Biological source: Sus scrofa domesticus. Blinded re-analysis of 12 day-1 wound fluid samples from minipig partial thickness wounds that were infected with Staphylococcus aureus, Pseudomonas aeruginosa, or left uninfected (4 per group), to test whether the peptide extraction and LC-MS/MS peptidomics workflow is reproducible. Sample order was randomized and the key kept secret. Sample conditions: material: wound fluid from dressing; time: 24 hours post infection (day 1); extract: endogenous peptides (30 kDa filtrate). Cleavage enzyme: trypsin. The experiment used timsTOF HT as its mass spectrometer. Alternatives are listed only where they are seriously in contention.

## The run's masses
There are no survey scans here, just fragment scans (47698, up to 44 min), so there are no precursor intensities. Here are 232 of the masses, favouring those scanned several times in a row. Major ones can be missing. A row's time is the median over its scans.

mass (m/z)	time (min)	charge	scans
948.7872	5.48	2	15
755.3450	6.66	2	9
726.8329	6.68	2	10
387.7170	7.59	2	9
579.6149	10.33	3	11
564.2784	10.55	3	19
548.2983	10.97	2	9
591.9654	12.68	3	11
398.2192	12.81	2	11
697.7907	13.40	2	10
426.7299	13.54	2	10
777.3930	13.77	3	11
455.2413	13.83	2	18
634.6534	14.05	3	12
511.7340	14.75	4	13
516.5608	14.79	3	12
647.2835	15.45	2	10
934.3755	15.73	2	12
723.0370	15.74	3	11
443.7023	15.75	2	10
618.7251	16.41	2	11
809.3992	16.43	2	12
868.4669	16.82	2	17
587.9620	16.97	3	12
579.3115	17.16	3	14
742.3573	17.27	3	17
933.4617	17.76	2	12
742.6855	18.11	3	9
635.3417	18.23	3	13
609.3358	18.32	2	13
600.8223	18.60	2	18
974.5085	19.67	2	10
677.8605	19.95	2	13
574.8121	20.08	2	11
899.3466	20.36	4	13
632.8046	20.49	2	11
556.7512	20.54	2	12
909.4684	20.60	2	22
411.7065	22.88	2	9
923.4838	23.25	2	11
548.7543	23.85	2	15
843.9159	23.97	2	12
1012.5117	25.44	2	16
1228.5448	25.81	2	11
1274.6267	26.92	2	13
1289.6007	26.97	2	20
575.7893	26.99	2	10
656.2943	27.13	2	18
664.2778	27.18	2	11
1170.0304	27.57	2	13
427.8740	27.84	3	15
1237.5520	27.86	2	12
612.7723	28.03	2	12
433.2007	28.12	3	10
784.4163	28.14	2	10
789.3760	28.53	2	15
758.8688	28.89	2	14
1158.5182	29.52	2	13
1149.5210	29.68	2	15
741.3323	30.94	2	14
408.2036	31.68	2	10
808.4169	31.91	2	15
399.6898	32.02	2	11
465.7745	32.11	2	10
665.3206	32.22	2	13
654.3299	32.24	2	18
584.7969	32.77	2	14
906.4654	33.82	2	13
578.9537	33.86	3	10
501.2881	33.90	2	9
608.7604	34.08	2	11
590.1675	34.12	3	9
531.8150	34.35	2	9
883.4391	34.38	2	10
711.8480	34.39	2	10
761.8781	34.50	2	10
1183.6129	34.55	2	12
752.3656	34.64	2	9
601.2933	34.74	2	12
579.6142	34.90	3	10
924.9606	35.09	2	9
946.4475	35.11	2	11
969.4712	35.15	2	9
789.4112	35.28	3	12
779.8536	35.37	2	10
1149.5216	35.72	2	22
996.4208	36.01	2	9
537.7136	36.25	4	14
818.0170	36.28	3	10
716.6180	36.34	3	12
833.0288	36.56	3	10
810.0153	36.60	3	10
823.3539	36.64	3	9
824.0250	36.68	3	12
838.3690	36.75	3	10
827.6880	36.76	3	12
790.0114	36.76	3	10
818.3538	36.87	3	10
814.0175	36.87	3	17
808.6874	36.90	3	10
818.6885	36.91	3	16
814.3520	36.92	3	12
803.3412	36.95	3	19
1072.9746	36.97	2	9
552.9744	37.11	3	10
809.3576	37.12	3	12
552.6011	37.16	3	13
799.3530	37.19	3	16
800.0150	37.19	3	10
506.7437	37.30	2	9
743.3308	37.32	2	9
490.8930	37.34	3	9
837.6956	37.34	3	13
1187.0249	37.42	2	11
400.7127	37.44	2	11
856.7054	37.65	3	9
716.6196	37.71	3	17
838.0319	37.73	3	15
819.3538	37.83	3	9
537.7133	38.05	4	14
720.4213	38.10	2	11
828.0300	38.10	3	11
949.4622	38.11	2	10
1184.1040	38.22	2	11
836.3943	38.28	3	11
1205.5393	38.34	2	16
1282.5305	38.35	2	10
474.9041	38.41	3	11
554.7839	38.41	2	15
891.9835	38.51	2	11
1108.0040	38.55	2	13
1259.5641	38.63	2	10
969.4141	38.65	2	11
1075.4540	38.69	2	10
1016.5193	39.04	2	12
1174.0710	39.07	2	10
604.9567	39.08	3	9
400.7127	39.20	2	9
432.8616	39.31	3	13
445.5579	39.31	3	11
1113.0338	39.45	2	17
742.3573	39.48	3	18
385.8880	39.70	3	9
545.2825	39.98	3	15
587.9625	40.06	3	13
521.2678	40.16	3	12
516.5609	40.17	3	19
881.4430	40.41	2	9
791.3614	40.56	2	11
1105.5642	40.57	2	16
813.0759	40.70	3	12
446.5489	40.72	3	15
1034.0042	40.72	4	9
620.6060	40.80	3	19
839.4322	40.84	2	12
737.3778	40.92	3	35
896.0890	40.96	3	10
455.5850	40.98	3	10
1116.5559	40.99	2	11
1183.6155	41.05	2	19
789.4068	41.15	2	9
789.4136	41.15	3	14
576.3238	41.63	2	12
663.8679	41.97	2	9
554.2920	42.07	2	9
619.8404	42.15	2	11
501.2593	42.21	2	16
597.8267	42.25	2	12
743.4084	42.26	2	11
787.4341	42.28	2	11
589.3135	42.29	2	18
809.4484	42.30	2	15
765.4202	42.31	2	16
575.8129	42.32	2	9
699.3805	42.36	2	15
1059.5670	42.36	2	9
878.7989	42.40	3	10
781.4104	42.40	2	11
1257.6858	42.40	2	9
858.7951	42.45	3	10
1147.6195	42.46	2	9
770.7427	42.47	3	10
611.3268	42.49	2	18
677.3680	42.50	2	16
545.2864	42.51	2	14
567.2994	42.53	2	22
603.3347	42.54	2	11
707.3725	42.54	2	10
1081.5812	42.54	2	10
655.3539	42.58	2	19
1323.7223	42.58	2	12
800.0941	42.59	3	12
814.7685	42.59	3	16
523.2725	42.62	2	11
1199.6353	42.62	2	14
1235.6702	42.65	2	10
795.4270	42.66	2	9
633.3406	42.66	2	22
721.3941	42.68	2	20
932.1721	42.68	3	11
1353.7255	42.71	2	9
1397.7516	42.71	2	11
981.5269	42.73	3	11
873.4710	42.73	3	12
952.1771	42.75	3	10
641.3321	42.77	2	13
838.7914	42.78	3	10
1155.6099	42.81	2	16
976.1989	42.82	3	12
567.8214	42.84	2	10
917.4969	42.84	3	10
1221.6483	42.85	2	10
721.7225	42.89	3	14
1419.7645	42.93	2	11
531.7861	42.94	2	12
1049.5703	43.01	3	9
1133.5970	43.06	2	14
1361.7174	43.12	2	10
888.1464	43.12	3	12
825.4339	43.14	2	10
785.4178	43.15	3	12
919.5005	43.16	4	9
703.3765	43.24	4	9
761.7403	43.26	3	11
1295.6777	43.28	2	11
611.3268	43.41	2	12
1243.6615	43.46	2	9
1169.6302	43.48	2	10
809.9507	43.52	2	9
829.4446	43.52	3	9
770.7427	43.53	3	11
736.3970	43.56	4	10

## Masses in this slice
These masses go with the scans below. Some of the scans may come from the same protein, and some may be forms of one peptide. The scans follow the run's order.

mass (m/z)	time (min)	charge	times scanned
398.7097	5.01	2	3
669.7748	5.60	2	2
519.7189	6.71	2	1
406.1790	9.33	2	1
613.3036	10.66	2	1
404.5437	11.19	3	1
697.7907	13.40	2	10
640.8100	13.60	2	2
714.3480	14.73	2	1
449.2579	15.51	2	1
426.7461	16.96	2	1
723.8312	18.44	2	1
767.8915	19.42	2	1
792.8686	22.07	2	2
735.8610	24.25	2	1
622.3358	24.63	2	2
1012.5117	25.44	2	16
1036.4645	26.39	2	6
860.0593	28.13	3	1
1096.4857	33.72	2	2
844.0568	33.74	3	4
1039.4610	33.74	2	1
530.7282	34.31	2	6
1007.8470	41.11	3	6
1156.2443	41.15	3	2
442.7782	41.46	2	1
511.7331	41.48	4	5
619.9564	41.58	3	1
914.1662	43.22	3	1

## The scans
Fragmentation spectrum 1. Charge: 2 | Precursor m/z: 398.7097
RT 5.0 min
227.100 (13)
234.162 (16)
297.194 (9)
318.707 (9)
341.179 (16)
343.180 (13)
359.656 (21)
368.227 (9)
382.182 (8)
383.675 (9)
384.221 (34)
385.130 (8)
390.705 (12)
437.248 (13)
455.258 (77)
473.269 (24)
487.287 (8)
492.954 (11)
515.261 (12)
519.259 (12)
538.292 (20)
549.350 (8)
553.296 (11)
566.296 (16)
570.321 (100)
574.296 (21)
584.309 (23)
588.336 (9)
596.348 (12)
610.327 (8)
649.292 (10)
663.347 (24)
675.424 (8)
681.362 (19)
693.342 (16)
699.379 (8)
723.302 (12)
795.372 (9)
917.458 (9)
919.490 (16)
Fragment assignments:
227.100  b2
341.179  b7++
384.221  y4-H2O
455.258  y5-H2O
473.269  y5
553.296  y6-NH3
570.321  y6
610.327  b6
663.347  b7-H2O
681.362  b7
699.379  y7
Matches:
#1 PEPAKSAP | confident
Protein: H15 domain-containing protein (A0A8D0X342)

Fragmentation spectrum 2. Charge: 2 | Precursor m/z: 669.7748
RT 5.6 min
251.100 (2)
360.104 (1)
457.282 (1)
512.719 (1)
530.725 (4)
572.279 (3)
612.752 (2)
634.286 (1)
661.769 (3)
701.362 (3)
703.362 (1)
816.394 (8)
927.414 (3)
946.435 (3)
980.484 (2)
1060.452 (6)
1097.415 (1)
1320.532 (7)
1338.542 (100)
Fragment assignments:
251.100  a2
457.282  y4
530.725  y9++
701.362  y6
816.394  y7
927.414  y8-H2O
1060.452  y9
1338.542  precursor
Matches:
#1 DYDEDEDGRPK | fairly confident
Protein: Fibrinogen beta chain (FGB, P14477)

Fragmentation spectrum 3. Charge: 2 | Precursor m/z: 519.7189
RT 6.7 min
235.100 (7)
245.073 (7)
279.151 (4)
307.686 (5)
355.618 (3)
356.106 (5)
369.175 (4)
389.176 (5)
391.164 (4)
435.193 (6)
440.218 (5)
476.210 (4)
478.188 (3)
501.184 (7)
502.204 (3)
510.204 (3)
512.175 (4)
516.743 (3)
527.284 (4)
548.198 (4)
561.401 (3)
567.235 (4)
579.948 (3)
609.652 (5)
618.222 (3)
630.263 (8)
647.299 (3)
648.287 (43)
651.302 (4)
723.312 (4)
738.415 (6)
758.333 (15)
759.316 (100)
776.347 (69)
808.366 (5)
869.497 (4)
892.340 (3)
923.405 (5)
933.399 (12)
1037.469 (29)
Fragment assignments:
391.164  b3
648.287  y5
758.333  y6-H2O
759.316  y6-NH3
776.347  y6
892.340  b7
Matches:
#1 DFQEDEQK | confident
Protein: Albumin (ALB, P08835)

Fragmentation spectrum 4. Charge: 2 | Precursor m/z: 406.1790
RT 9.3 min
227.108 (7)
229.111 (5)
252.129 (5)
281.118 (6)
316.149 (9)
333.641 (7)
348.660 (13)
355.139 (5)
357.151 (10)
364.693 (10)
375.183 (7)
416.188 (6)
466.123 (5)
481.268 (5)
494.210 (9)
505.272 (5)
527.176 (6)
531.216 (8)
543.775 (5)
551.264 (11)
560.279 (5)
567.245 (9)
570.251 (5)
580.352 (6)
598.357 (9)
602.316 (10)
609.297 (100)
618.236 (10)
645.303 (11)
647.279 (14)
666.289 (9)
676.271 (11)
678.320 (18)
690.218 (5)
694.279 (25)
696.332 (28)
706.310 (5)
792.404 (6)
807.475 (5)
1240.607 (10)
Fragment assignments:
416.188  b4
531.216  b5
609.297  y5
666.289  a6
676.271  b6-H2O
678.320  y6-H2O
694.279  b6
696.332  y6
Matches:
#1 DSGRDYV | confident
Protein: Apolipoprotein A-I (APOA1, P18648)

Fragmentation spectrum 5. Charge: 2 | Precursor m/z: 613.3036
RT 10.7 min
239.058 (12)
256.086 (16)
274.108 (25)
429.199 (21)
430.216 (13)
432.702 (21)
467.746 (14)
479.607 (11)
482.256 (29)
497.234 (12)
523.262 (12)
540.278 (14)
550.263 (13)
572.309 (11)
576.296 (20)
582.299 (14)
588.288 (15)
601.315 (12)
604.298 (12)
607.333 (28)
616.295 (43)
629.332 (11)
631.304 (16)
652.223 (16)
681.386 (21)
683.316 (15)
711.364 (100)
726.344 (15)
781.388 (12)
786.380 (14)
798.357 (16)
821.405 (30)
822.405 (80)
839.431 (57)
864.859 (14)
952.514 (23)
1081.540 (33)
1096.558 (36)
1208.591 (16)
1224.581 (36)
Fragment assignments:
274.108  b3
467.746  y8-H2O++
482.256  y4
497.234  b5-H2O
604.298  precursor-H2O++
616.295  b6
711.364  y6
726.344  b7-H2O
798.357  b8-NH3
821.405  y7-H2O
822.405  y7-NH3
839.431  y7
952.514  y8
1081.540  y9
Matches:
#1 GSELQTQAKTY | confident
Protein: Apolipoprotein A-II (APOA2, A0A4X1VK69)

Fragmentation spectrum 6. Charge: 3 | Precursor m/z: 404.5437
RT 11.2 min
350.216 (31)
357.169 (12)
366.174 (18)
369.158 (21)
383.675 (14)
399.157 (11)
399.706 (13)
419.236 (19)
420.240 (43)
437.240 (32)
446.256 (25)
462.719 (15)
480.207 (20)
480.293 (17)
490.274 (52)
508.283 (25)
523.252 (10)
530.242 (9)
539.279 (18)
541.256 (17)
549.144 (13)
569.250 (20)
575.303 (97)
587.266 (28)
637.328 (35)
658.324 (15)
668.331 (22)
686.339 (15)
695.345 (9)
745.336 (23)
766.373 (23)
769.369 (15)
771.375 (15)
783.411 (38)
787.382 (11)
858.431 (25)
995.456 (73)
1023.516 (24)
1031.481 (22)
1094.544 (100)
Fragment assignments:
350.216  b3
419.236  b4-H2O
446.256  y4
480.293  a5
490.274  b5-H2O
508.283  b5
575.303  y5
637.328  b6
686.339  y6-H2O
766.373  b7
1023.516  b9
1094.544  b10
Matches:
#1 VHLSAEEKEAV | confident
Protein: Hemoglobin subunit beta (HBB, P02067) (or a close relative)

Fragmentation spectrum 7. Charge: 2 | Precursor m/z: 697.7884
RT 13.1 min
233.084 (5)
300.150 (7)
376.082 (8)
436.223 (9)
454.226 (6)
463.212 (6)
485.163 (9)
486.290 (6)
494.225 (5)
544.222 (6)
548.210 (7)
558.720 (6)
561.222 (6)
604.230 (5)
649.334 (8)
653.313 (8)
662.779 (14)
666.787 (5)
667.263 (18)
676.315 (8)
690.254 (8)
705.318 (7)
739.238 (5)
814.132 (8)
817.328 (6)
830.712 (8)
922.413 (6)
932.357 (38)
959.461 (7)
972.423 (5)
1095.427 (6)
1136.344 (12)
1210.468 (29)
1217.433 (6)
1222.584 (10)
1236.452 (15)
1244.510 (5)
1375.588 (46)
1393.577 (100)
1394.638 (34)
Fragment assignments:
300.150  b3
463.212  b4
548.210  y9++
817.328  y7
932.357  y8
1095.427  y9
1210.468  y10
Matches:
#1 AIDYDEDEDGRP | tentative
Protein: Fibrinogen beta chain (FGB, P14477), if the peptide is right

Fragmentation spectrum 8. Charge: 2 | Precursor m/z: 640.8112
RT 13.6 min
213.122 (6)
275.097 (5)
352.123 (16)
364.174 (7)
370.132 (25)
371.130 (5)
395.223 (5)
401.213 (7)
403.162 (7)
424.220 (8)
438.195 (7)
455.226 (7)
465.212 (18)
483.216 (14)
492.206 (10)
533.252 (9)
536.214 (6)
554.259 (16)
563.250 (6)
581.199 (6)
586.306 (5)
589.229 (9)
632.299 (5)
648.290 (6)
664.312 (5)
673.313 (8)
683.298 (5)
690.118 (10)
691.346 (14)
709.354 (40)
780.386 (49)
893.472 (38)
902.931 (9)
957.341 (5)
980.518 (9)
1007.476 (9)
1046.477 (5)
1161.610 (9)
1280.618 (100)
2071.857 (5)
Fragment assignments:
370.132  b5-H2O
483.216  b6-H2O
492.206  internal-AEYQ
554.259  b7-H2O
632.299  precursor-NH3++
683.298  b8-H2O
691.346  y6-H2O
709.354  y6
780.386  y7
893.472  y8
980.518  y9
1280.618  precursor
Matches:
#1 EGGGSLAEYQAKA | fairly confident
Protein: Apolipoprotein A-I (APOA1, P18648)

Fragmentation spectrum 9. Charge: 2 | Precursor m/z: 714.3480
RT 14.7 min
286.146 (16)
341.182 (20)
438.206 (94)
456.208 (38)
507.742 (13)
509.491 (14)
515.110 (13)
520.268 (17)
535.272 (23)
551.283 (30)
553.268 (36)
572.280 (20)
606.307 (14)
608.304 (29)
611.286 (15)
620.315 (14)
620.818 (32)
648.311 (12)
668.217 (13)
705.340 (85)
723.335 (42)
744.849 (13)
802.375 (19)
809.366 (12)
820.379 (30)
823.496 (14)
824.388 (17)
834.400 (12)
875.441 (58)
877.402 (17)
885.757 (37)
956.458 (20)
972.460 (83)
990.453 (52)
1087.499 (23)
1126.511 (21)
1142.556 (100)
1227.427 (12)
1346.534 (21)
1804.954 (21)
Fragment assignments: nothing assigned
Matches: no peptide assigned

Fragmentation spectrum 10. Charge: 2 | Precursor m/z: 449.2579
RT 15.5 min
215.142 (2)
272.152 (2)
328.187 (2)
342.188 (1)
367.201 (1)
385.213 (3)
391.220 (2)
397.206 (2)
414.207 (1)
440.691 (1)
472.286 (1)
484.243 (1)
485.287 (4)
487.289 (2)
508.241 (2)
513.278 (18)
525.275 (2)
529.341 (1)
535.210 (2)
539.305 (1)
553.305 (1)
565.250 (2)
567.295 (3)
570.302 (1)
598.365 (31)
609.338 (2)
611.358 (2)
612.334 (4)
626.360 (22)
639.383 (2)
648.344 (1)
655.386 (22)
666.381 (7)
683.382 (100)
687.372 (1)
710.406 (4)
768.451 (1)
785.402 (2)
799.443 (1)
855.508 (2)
Fragment assignments:
215.142  y2
385.213  b3
414.207  internal-REQ
513.278  b4
598.365  a5
609.338  b5-NH3
626.360  b5
655.386  a6
683.382  b6
Matches:
#1 VREQLGPV | fairly confident
Protein: Apolipoprotein A-I (APOA1, P18648)

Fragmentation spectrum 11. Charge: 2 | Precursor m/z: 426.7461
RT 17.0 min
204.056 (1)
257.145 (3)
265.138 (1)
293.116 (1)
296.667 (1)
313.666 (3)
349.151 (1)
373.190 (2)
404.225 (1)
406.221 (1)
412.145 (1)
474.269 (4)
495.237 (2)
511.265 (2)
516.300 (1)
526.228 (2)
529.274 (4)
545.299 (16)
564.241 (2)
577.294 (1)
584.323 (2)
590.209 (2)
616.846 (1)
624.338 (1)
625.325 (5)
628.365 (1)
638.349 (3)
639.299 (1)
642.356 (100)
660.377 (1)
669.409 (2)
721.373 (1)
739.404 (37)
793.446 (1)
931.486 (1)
Fragment assignments:
474.269  y4
511.265  internal-PAARD
545.299  y5
624.338  y6-H2O
625.325  y6-NH3
642.356  y6
739.404  y7
Matches:
#1 LPPAARDL | confident
Protein: 15 kDa protein B-like (LOC100736951, A0A4X1T4B8)

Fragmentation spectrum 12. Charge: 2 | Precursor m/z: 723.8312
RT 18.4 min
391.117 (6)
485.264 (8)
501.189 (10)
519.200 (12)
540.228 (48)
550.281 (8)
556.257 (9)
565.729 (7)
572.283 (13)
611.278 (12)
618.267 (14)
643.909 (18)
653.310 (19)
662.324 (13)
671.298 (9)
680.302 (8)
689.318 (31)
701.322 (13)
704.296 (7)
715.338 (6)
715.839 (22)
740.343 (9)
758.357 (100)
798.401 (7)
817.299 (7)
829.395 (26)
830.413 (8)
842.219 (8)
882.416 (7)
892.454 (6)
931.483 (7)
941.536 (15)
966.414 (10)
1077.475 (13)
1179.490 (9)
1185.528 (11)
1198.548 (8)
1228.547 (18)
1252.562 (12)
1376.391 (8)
Fragment assignments:
501.189  b6-H2O
519.200  b6
540.228  internal-PPETD
618.267  b7
653.310  internal-PPETDI
671.298  b8-H2O
689.318  b8
740.343  y7-H2O
758.357  y7
829.395  y8
1228.547  b13
Matches:
#1 SAASSDVAPPETDIS | fairly confident
Protein: 15 kDa protein B-like (LOC100736951, A0A4X1T4B8)

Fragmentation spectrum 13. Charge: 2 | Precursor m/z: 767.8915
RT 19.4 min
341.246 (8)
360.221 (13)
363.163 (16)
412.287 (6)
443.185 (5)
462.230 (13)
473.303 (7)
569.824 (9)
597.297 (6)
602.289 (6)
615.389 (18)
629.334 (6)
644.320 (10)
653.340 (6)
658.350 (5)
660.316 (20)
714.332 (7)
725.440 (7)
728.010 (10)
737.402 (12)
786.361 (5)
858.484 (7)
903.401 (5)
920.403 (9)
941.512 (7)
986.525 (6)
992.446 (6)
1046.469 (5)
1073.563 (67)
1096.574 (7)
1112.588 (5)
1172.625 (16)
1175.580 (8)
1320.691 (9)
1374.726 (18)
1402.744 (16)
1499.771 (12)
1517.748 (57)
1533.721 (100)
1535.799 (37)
Fragment assignments:
360.221  y3
363.163  b3
443.185  internal-ENQA
462.230  b4
473.303  y4
615.389  y6
903.401  b8-NH3
920.403  b8
986.525  y9
1073.563  y10
1172.625  y11
1175.580  b11
1402.744  b13
Matches:
#1 SQFVSENQAALKVN | confident
Protein: NmrA-like family domain-containing protein 1 (LOC110256379, A0A8D1A0W0)

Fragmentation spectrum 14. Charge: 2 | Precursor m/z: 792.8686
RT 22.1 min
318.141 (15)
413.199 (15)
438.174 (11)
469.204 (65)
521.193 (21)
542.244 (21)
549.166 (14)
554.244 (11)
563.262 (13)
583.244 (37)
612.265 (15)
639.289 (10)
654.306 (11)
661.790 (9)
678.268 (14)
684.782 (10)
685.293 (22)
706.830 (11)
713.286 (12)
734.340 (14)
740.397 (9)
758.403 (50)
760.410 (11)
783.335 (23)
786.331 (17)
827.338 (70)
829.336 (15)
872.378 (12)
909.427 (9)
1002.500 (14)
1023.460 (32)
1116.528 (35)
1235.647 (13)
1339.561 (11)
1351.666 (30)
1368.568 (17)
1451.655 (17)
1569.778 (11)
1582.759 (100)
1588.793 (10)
Fragment assignments:
469.204  b5
542.244  internal-PVTDE
583.244  b6
740.397  y7-H2O
758.403  y7
827.338  b8
1002.500  y9
1023.460  b10
1116.528  y10
1368.568  b13
Matches:
#1 GGPQENPM[+15.9949]PVTDEVV | leaning
#2 GGPQENP[+15.9949]MPVTDEVV | doubtful
Protein: Cytochrome b-245 light chain (CYBA, A0A0B8RVY9), if the peptide is right

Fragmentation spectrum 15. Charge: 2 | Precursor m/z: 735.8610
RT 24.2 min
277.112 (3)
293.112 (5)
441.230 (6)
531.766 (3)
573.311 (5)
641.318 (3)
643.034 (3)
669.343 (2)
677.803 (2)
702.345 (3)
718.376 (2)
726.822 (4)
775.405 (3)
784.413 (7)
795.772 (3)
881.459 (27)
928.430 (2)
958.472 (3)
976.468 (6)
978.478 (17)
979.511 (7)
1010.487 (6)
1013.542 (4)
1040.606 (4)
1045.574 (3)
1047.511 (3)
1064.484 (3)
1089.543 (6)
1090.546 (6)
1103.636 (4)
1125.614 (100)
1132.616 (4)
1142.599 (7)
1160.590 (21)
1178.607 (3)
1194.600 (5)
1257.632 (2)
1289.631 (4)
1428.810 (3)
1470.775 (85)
Fragment assignments:
293.112  y2-H2O
718.376  b6
775.405  b7
958.472  b10-H2O
976.468  b10
1010.487  y10
1089.543  b11
1090.546  b11 M+1
1142.599  b12-H2O
1160.590  b12
1194.600  y12
1289.631  b13
Matches:
#1 FEALKEGGGSLAEY | confident
Protein: Apolipoprotein A-I (APOA1, P18648)

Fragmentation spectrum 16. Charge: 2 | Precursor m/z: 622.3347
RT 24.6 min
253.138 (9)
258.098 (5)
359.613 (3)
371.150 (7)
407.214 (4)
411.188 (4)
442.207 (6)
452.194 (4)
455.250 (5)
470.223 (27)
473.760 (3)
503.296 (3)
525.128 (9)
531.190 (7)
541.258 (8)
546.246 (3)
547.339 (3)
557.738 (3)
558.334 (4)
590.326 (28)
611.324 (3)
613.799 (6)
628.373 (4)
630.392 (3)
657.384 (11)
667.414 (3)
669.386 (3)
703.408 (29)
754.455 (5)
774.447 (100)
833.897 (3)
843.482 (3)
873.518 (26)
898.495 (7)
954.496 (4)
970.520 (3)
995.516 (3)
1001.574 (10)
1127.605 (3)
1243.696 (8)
Fragment assignments: nothing assigned
Matches: no peptide assigned

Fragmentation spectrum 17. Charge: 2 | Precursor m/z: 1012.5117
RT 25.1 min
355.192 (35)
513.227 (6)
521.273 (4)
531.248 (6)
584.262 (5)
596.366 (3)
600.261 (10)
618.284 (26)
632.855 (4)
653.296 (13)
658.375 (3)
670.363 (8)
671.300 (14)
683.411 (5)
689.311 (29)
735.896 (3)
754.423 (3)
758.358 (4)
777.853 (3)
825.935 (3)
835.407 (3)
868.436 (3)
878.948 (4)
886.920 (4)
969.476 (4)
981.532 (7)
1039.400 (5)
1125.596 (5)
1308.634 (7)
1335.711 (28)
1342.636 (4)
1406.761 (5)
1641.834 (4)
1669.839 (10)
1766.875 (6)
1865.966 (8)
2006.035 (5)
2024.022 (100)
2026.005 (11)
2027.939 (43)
Relative to scan 12, this peptide measures about 577.36 Da heavier. Recurring here: that scan's b8. Moved by the same mass: that scan's y7 to 1335.711 (y13 here), y8 to 1406.761 (y14 here).
Fragment assignments:
355.192  y4
596.366  y6
600.261  b7-H2O
618.284  b7
671.300  b8-H2O
683.411  y7
689.311  b8
835.407  b17++
1335.711  y13
1406.761  y14
1641.834  a17
1669.839  b17
1766.875  b18
1865.966  y19
2024.022  precursor
Matches:
#1 SAASSDVAPPETDISKLPPAA | fairly confident
Protein: 15 kDa protein B-like (LOC100736951, A0A4X1T4B8)

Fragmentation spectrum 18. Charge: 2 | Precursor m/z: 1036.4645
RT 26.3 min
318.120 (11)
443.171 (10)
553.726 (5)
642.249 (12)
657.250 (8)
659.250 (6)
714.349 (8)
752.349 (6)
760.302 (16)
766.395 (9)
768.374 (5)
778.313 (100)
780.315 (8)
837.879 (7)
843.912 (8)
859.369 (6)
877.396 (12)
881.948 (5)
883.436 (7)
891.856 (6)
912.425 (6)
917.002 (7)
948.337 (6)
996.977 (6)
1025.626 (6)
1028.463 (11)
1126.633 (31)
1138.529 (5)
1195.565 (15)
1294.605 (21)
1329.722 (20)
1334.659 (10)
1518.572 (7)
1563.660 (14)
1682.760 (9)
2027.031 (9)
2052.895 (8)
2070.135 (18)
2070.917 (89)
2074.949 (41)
Fragment assignments:
659.250  internal-PDTESE
752.349  b7
760.302  y7-H2O
778.313  y7
859.369  y8-H2O
877.396  y8
1195.565  b11
1294.605  b12
1682.760  y16-H2O
Matches:
#1 EEIPPADLSDQVPDTESET | tentative
Protein: Complement C3 (C3, P01025), if the peptide is right

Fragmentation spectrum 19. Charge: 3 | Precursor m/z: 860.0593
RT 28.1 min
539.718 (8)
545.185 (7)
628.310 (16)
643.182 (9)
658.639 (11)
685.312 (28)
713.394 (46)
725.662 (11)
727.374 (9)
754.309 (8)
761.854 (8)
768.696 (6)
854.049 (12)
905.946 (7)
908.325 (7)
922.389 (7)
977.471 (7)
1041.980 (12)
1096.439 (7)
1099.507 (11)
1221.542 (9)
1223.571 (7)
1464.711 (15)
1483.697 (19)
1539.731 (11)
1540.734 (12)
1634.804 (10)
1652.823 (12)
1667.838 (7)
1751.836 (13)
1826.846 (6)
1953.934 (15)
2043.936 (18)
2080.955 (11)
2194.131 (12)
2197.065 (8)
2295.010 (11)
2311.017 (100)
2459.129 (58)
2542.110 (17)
Fragment assignments:
685.312  b12++
713.394  b6
761.854  b14-NH3++
854.049  precursor-H2O+++
908.325  y8-H2O
1096.439  y10
1221.542  b22-NH3++
1464.711  b13-H2O
1539.731  b14
1540.734  b14 M+1
1634.804  b15-H2O
1652.823  b15
2295.010  b21-NH3
2459.129  b22
Matches:
#1 SLERNLPSDNQDLGLDGQEDDFT | fairly confident
Protein: Serglycin (SRGN, A0A0B8RT48)

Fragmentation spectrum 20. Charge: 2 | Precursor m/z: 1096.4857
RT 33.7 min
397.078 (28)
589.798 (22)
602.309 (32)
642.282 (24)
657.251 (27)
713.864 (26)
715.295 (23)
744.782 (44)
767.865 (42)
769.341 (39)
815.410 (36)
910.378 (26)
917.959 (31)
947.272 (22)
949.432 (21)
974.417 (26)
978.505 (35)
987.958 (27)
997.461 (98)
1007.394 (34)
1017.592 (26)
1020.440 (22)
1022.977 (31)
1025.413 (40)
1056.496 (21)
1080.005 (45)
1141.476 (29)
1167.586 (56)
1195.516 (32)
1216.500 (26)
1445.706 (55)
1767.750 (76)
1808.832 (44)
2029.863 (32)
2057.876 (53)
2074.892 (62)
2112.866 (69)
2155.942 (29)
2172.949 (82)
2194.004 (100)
Fragment assignments:
657.251  internal-PSDNQD
769.341  b7
910.378  y8
997.461  b9
1007.394  y9-H2O
1025.413  y9
1167.586  b11
1195.516  y11
2057.876  b19-NH3
2074.892  b19
Matches:
#1 NLPSDNQDLGLDGQEDDFTV | fairly confident
Protein: Serglycin (SRGN, A0A0B8RT48)

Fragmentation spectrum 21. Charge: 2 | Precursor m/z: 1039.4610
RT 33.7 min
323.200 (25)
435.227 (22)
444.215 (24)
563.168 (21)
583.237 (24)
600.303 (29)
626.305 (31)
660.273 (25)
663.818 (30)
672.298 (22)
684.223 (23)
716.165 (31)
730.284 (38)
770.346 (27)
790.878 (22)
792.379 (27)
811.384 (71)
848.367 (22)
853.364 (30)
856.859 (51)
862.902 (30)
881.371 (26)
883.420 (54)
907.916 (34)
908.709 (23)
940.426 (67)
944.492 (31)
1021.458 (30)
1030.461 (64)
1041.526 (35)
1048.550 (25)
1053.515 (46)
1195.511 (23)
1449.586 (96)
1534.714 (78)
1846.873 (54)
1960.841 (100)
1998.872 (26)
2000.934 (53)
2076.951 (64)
Compared with scan 20, this peptide measures about 114.05 Da lighter. Recurring here: scan 20's y11. Moved by the same mass: that scan's b9 to 883.420 (b8 here), b11 to 1053.515 (b10 here), b19 to 1960.841 (b18 here).
Fragment assignments:
770.346  b7
853.364  y7
883.420  b8
940.426  b9
1030.461  precursor-H2O++
1053.515  b10
1195.511  y11
1960.841  b18
Matches:
#1 LPSDNQDLGLDGQEDDFTV | fairly confident
Protein: Serglycin (SRGN, A0A0B8RT48)

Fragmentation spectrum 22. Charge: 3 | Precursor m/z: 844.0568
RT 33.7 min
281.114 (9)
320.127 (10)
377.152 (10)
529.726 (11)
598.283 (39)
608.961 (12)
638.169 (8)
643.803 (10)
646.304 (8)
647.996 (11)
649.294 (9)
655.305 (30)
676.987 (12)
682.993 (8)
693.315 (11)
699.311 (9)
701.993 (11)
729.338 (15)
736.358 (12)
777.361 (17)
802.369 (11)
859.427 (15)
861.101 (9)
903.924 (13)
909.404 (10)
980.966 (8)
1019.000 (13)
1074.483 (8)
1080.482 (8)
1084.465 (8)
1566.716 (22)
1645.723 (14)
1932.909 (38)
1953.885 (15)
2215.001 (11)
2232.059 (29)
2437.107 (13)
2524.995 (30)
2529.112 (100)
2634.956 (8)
Fragment assignments: nothing assigned
Matches: unknown

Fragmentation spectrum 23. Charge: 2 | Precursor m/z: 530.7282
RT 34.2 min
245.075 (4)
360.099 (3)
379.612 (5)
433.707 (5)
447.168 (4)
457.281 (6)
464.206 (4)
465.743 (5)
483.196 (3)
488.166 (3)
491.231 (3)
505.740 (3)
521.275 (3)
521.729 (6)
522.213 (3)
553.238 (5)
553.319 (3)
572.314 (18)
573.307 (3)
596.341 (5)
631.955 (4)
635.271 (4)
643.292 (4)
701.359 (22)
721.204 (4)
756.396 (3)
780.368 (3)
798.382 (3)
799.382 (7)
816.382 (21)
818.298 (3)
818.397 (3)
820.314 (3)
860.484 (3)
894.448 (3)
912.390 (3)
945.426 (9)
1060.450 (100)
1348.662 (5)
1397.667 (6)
Compared with scan 2, the neutral mass is about 278.09 Da lighter. The peaks in common include that scan's y4, y6 and y7.
Fragment assignments:
245.075  b2
360.099  b3
457.281  y4
464.206  y8-H2O++
521.729  precursor-H2O++
522.213  precursor-NH3++
572.314  y5
701.359  y6
798.382  y7-H2O
816.382  y7
945.426  y8
1060.450  precursor
Matches:
#1 DEDEDGRPK | confident
Protein: Fibrinogen beta chain (FGB, P14477)

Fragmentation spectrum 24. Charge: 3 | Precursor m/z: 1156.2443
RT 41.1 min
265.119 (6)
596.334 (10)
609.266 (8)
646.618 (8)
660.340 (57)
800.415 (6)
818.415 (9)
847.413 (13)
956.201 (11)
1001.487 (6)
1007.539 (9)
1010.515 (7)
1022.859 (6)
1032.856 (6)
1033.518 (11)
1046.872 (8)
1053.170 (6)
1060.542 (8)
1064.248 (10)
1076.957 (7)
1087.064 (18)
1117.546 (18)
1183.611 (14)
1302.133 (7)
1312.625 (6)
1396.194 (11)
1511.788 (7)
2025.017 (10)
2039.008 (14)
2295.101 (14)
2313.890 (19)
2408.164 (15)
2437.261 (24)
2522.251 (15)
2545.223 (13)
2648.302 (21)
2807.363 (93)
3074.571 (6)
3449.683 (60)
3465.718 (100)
Fragment assignments:
265.119  y2
660.340  y6
818.415  y8
847.413  b8-H2O
1087.064  y20++
2295.101  b21
2408.164  b22
2807.363  b26
3074.571  b29
Matches:
#1 EEIPPADLSDQVPDTESETKILLQGTPVAQM[+15.9949]V | tentative
Protein: Complement C3 (C3, P01025), if the peptide is right

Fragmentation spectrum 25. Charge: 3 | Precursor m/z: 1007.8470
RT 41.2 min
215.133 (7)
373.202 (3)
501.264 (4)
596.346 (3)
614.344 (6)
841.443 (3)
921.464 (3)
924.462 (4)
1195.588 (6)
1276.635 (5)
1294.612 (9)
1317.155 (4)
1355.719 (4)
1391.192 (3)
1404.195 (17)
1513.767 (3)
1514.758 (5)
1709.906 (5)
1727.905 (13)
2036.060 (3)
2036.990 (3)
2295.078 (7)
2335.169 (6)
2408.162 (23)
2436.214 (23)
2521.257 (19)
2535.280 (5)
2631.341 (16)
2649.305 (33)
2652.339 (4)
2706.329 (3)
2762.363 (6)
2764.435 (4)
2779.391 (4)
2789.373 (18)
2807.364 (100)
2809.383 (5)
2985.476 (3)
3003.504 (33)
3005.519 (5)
Fragment assignments:
373.202  y4
501.264  y5
596.346  y6-H2O
614.344  y6
1195.588  b22-H2O++
1294.612  b12
1317.155  y25-NH3++
1404.195  b26++
1709.906  y16-H2O
1727.905  y16
2295.078  b21
2408.162  b22
2521.257  b23
2535.280  y24-H2O
2649.305  b24
2706.329  b25
2779.391  a26
2789.373  b26-H2O
2807.364  b26
Matches:
#1 EEIPPADLSDQVPDTESETKILLQGTPV | fairly confident
Protein: Complement C3 (C3, P01025)

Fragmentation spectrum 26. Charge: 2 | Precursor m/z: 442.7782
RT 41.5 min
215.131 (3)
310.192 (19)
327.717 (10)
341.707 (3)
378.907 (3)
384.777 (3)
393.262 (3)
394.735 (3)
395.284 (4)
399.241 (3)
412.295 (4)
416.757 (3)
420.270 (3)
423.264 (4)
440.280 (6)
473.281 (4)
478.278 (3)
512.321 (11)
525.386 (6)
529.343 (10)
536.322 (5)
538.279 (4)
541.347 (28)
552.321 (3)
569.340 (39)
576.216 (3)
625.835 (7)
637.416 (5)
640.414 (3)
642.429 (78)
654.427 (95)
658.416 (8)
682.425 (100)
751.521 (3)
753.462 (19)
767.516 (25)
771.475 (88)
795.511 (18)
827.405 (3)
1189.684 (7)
Fragment assignments:
512.321  b4
529.343  y5
541.347  a5
552.321  b5-NH3
569.340  b5
642.429  y6
654.427  a6
682.425  b6
753.462  y7-H2O
767.516  a7
771.475  y7
795.511  b7
Matches:
#1 IEIRGILA | confident
Protein: Albumin (ALB, P08835)

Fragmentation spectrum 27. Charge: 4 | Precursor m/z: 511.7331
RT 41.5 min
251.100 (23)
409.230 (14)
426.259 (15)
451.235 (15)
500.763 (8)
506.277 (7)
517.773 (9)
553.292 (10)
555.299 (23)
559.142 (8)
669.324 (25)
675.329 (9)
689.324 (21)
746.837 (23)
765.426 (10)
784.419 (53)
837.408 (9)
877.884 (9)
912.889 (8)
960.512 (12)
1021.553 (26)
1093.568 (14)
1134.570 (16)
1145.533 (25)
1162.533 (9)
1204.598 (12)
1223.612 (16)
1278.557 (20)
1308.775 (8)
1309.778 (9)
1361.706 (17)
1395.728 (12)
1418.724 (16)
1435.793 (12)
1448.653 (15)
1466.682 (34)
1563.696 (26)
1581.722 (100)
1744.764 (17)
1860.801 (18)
Fragment assignments:
669.324  y12++
765.426  y7
1093.568  y10
1204.598  y11-H2O
1448.653  y13-H2O
1466.682  y13
1563.696  y14-H2O
1581.722  y14
1744.764  y15
Matches:
#1 AIDYDEDEDGRPKVHVDA | fairly confident
Protein: Fibrinogen beta chain (FGB, P14477)

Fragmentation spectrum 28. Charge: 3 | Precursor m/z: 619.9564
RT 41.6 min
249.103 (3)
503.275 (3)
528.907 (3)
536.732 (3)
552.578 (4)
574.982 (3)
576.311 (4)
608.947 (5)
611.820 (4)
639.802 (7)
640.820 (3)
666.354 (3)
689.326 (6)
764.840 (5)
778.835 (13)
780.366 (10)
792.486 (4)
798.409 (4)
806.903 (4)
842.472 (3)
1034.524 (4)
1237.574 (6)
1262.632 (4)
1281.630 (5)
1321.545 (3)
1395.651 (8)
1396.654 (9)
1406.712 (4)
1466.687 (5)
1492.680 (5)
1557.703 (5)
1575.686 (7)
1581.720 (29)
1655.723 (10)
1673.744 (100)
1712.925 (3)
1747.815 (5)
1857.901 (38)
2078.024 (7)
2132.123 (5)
Fragment assignments:
640.820  y11++
689.326  y12-H2O++
792.486  y7
1262.632  y11-H2O
1395.651  y12
1396.654  y12 M+1
1655.723  y14-H2O
1673.744  y14
Matches:
#1 AIDYDEDEDGRPKVHV | tentative
Protein: Fibrinogen beta chain (FGB, P14477), if the peptide is right

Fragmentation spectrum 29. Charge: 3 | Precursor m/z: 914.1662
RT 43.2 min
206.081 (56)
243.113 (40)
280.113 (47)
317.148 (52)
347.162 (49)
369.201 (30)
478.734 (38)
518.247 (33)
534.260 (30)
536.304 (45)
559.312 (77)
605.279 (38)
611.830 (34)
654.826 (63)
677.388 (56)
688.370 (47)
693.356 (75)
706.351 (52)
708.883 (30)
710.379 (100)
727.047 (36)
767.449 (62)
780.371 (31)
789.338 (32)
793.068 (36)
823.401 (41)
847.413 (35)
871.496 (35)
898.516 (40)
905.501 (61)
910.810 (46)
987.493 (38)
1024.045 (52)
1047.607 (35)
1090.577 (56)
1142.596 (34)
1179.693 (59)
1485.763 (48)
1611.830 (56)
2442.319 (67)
Fragment assignments:
677.388  y6
706.351  b6
Matches:
#1 TMNVFLKDSITTWEILAVSLSDKK picked at isotope +1 | tentative
Protein: Complement C3 (C3, P01025), if the peptide is right

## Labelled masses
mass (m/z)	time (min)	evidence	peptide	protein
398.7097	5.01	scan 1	PEPAKSAP	H15 domain-containing protein (A0A8D0X342)
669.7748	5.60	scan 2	DYDEDEDGRPK	FGB
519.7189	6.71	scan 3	DFQEDEQK	ALB
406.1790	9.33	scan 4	DSGRDYV	APOA1
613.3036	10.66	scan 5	GSELQTQAKTY	APOA2
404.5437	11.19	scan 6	VHLSAEEKEAV	HBB (or a close relative)
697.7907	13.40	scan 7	AIDYDEDEDGRP (uncertain)	FGB, if the peptide is right
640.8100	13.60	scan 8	EGGGSLAEYQAKA	APOA1
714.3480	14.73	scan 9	unknown	-
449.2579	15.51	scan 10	VREQLGPV	APOA1
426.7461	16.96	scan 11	LPPAARDL	15 kDa protein B-like (A0A4X1T4B8)
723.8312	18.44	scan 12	SAASSDVAPPETDIS	15 kDa protein B-like (A0A4X1T4B8)
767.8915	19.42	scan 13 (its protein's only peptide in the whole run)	SQFVSENQAALKVN	NmrA-like family domain-containing protein 1 (A0A8D1A0W0) (rests on one peptide)
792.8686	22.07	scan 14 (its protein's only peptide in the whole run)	GGPQENPM[+15.9949]PVTDEVV (uncertain)	CYBA, if the peptide is right (rests on one peptide)
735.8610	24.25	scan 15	FEALKEGGGSLAEY	APOA1
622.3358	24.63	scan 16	unknown	-
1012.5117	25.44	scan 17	SAASSDVAPPETDISKLPPAA	15 kDa protein B-like (A0A4X1T4B8)
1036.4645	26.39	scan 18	EEIPPADLSDQVPDTESET (uncertain)	C3, if the peptide is right
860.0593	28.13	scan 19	SLERNLPSDNQDLGLDGQEDDFT	SRGN
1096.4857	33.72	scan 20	NLPSDNQDLGLDGQEDDFTV	SRGN
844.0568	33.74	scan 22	unknown	-
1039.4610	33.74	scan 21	LPSDNQDLGLDGQEDDFTV	SRGN
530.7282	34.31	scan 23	DEDEDGRPK	FGB
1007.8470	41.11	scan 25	EEIPPADLSDQVPDTESETKILLQGTPV	C3
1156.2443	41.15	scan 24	EEIPPADLSDQVPDTESETKILLQGTPVAQM[+15.9949]V (uncertain)	C3, if the peptide is right
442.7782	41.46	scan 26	IEIRGILA	ALB
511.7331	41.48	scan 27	AIDYDEDEDGRPKVHVDA	FGB
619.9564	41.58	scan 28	AIDYDEDEDGRPKVHV (only a guess)	FGB, if the peptide is right
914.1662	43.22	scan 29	TMNVFLKDSITTWEILAVSLSDKK picked at isotope +1 (only a guess)	C3, if the peptide is right

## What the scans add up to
- Scans 2, 23 and 27: 3 peptides of Fibrinogen beta chain (FGB, P14477). These scans cover residues 1-18 of its 19 residues. Scans 7 and 28 may belong here too.
- Scans 3 and 26: 2 peptides of Albumin (ALB, P08835). These scans cover residues 149-156 and 600-607 of its 607 residues.
- Scans 4, 8, 10 and 15: 4 peptides of Apolipoprotein A-I (APOA1, P18648). These scans cover residues 47-53, 83-90 and 201-218 of its 265 residues.
- Scans 11, 12 and 17: 3 peptides of 15 kDa protein B-like (LOC100736951, A0A4X1T4B8). These scans cover residues 138-161 of its 177 residues.
- Scans 19, 20 and 21: 3 peptides of Serglycin (SRGN, A0A0B8RT48). These scans cover residues 128-151 of its 151 residues.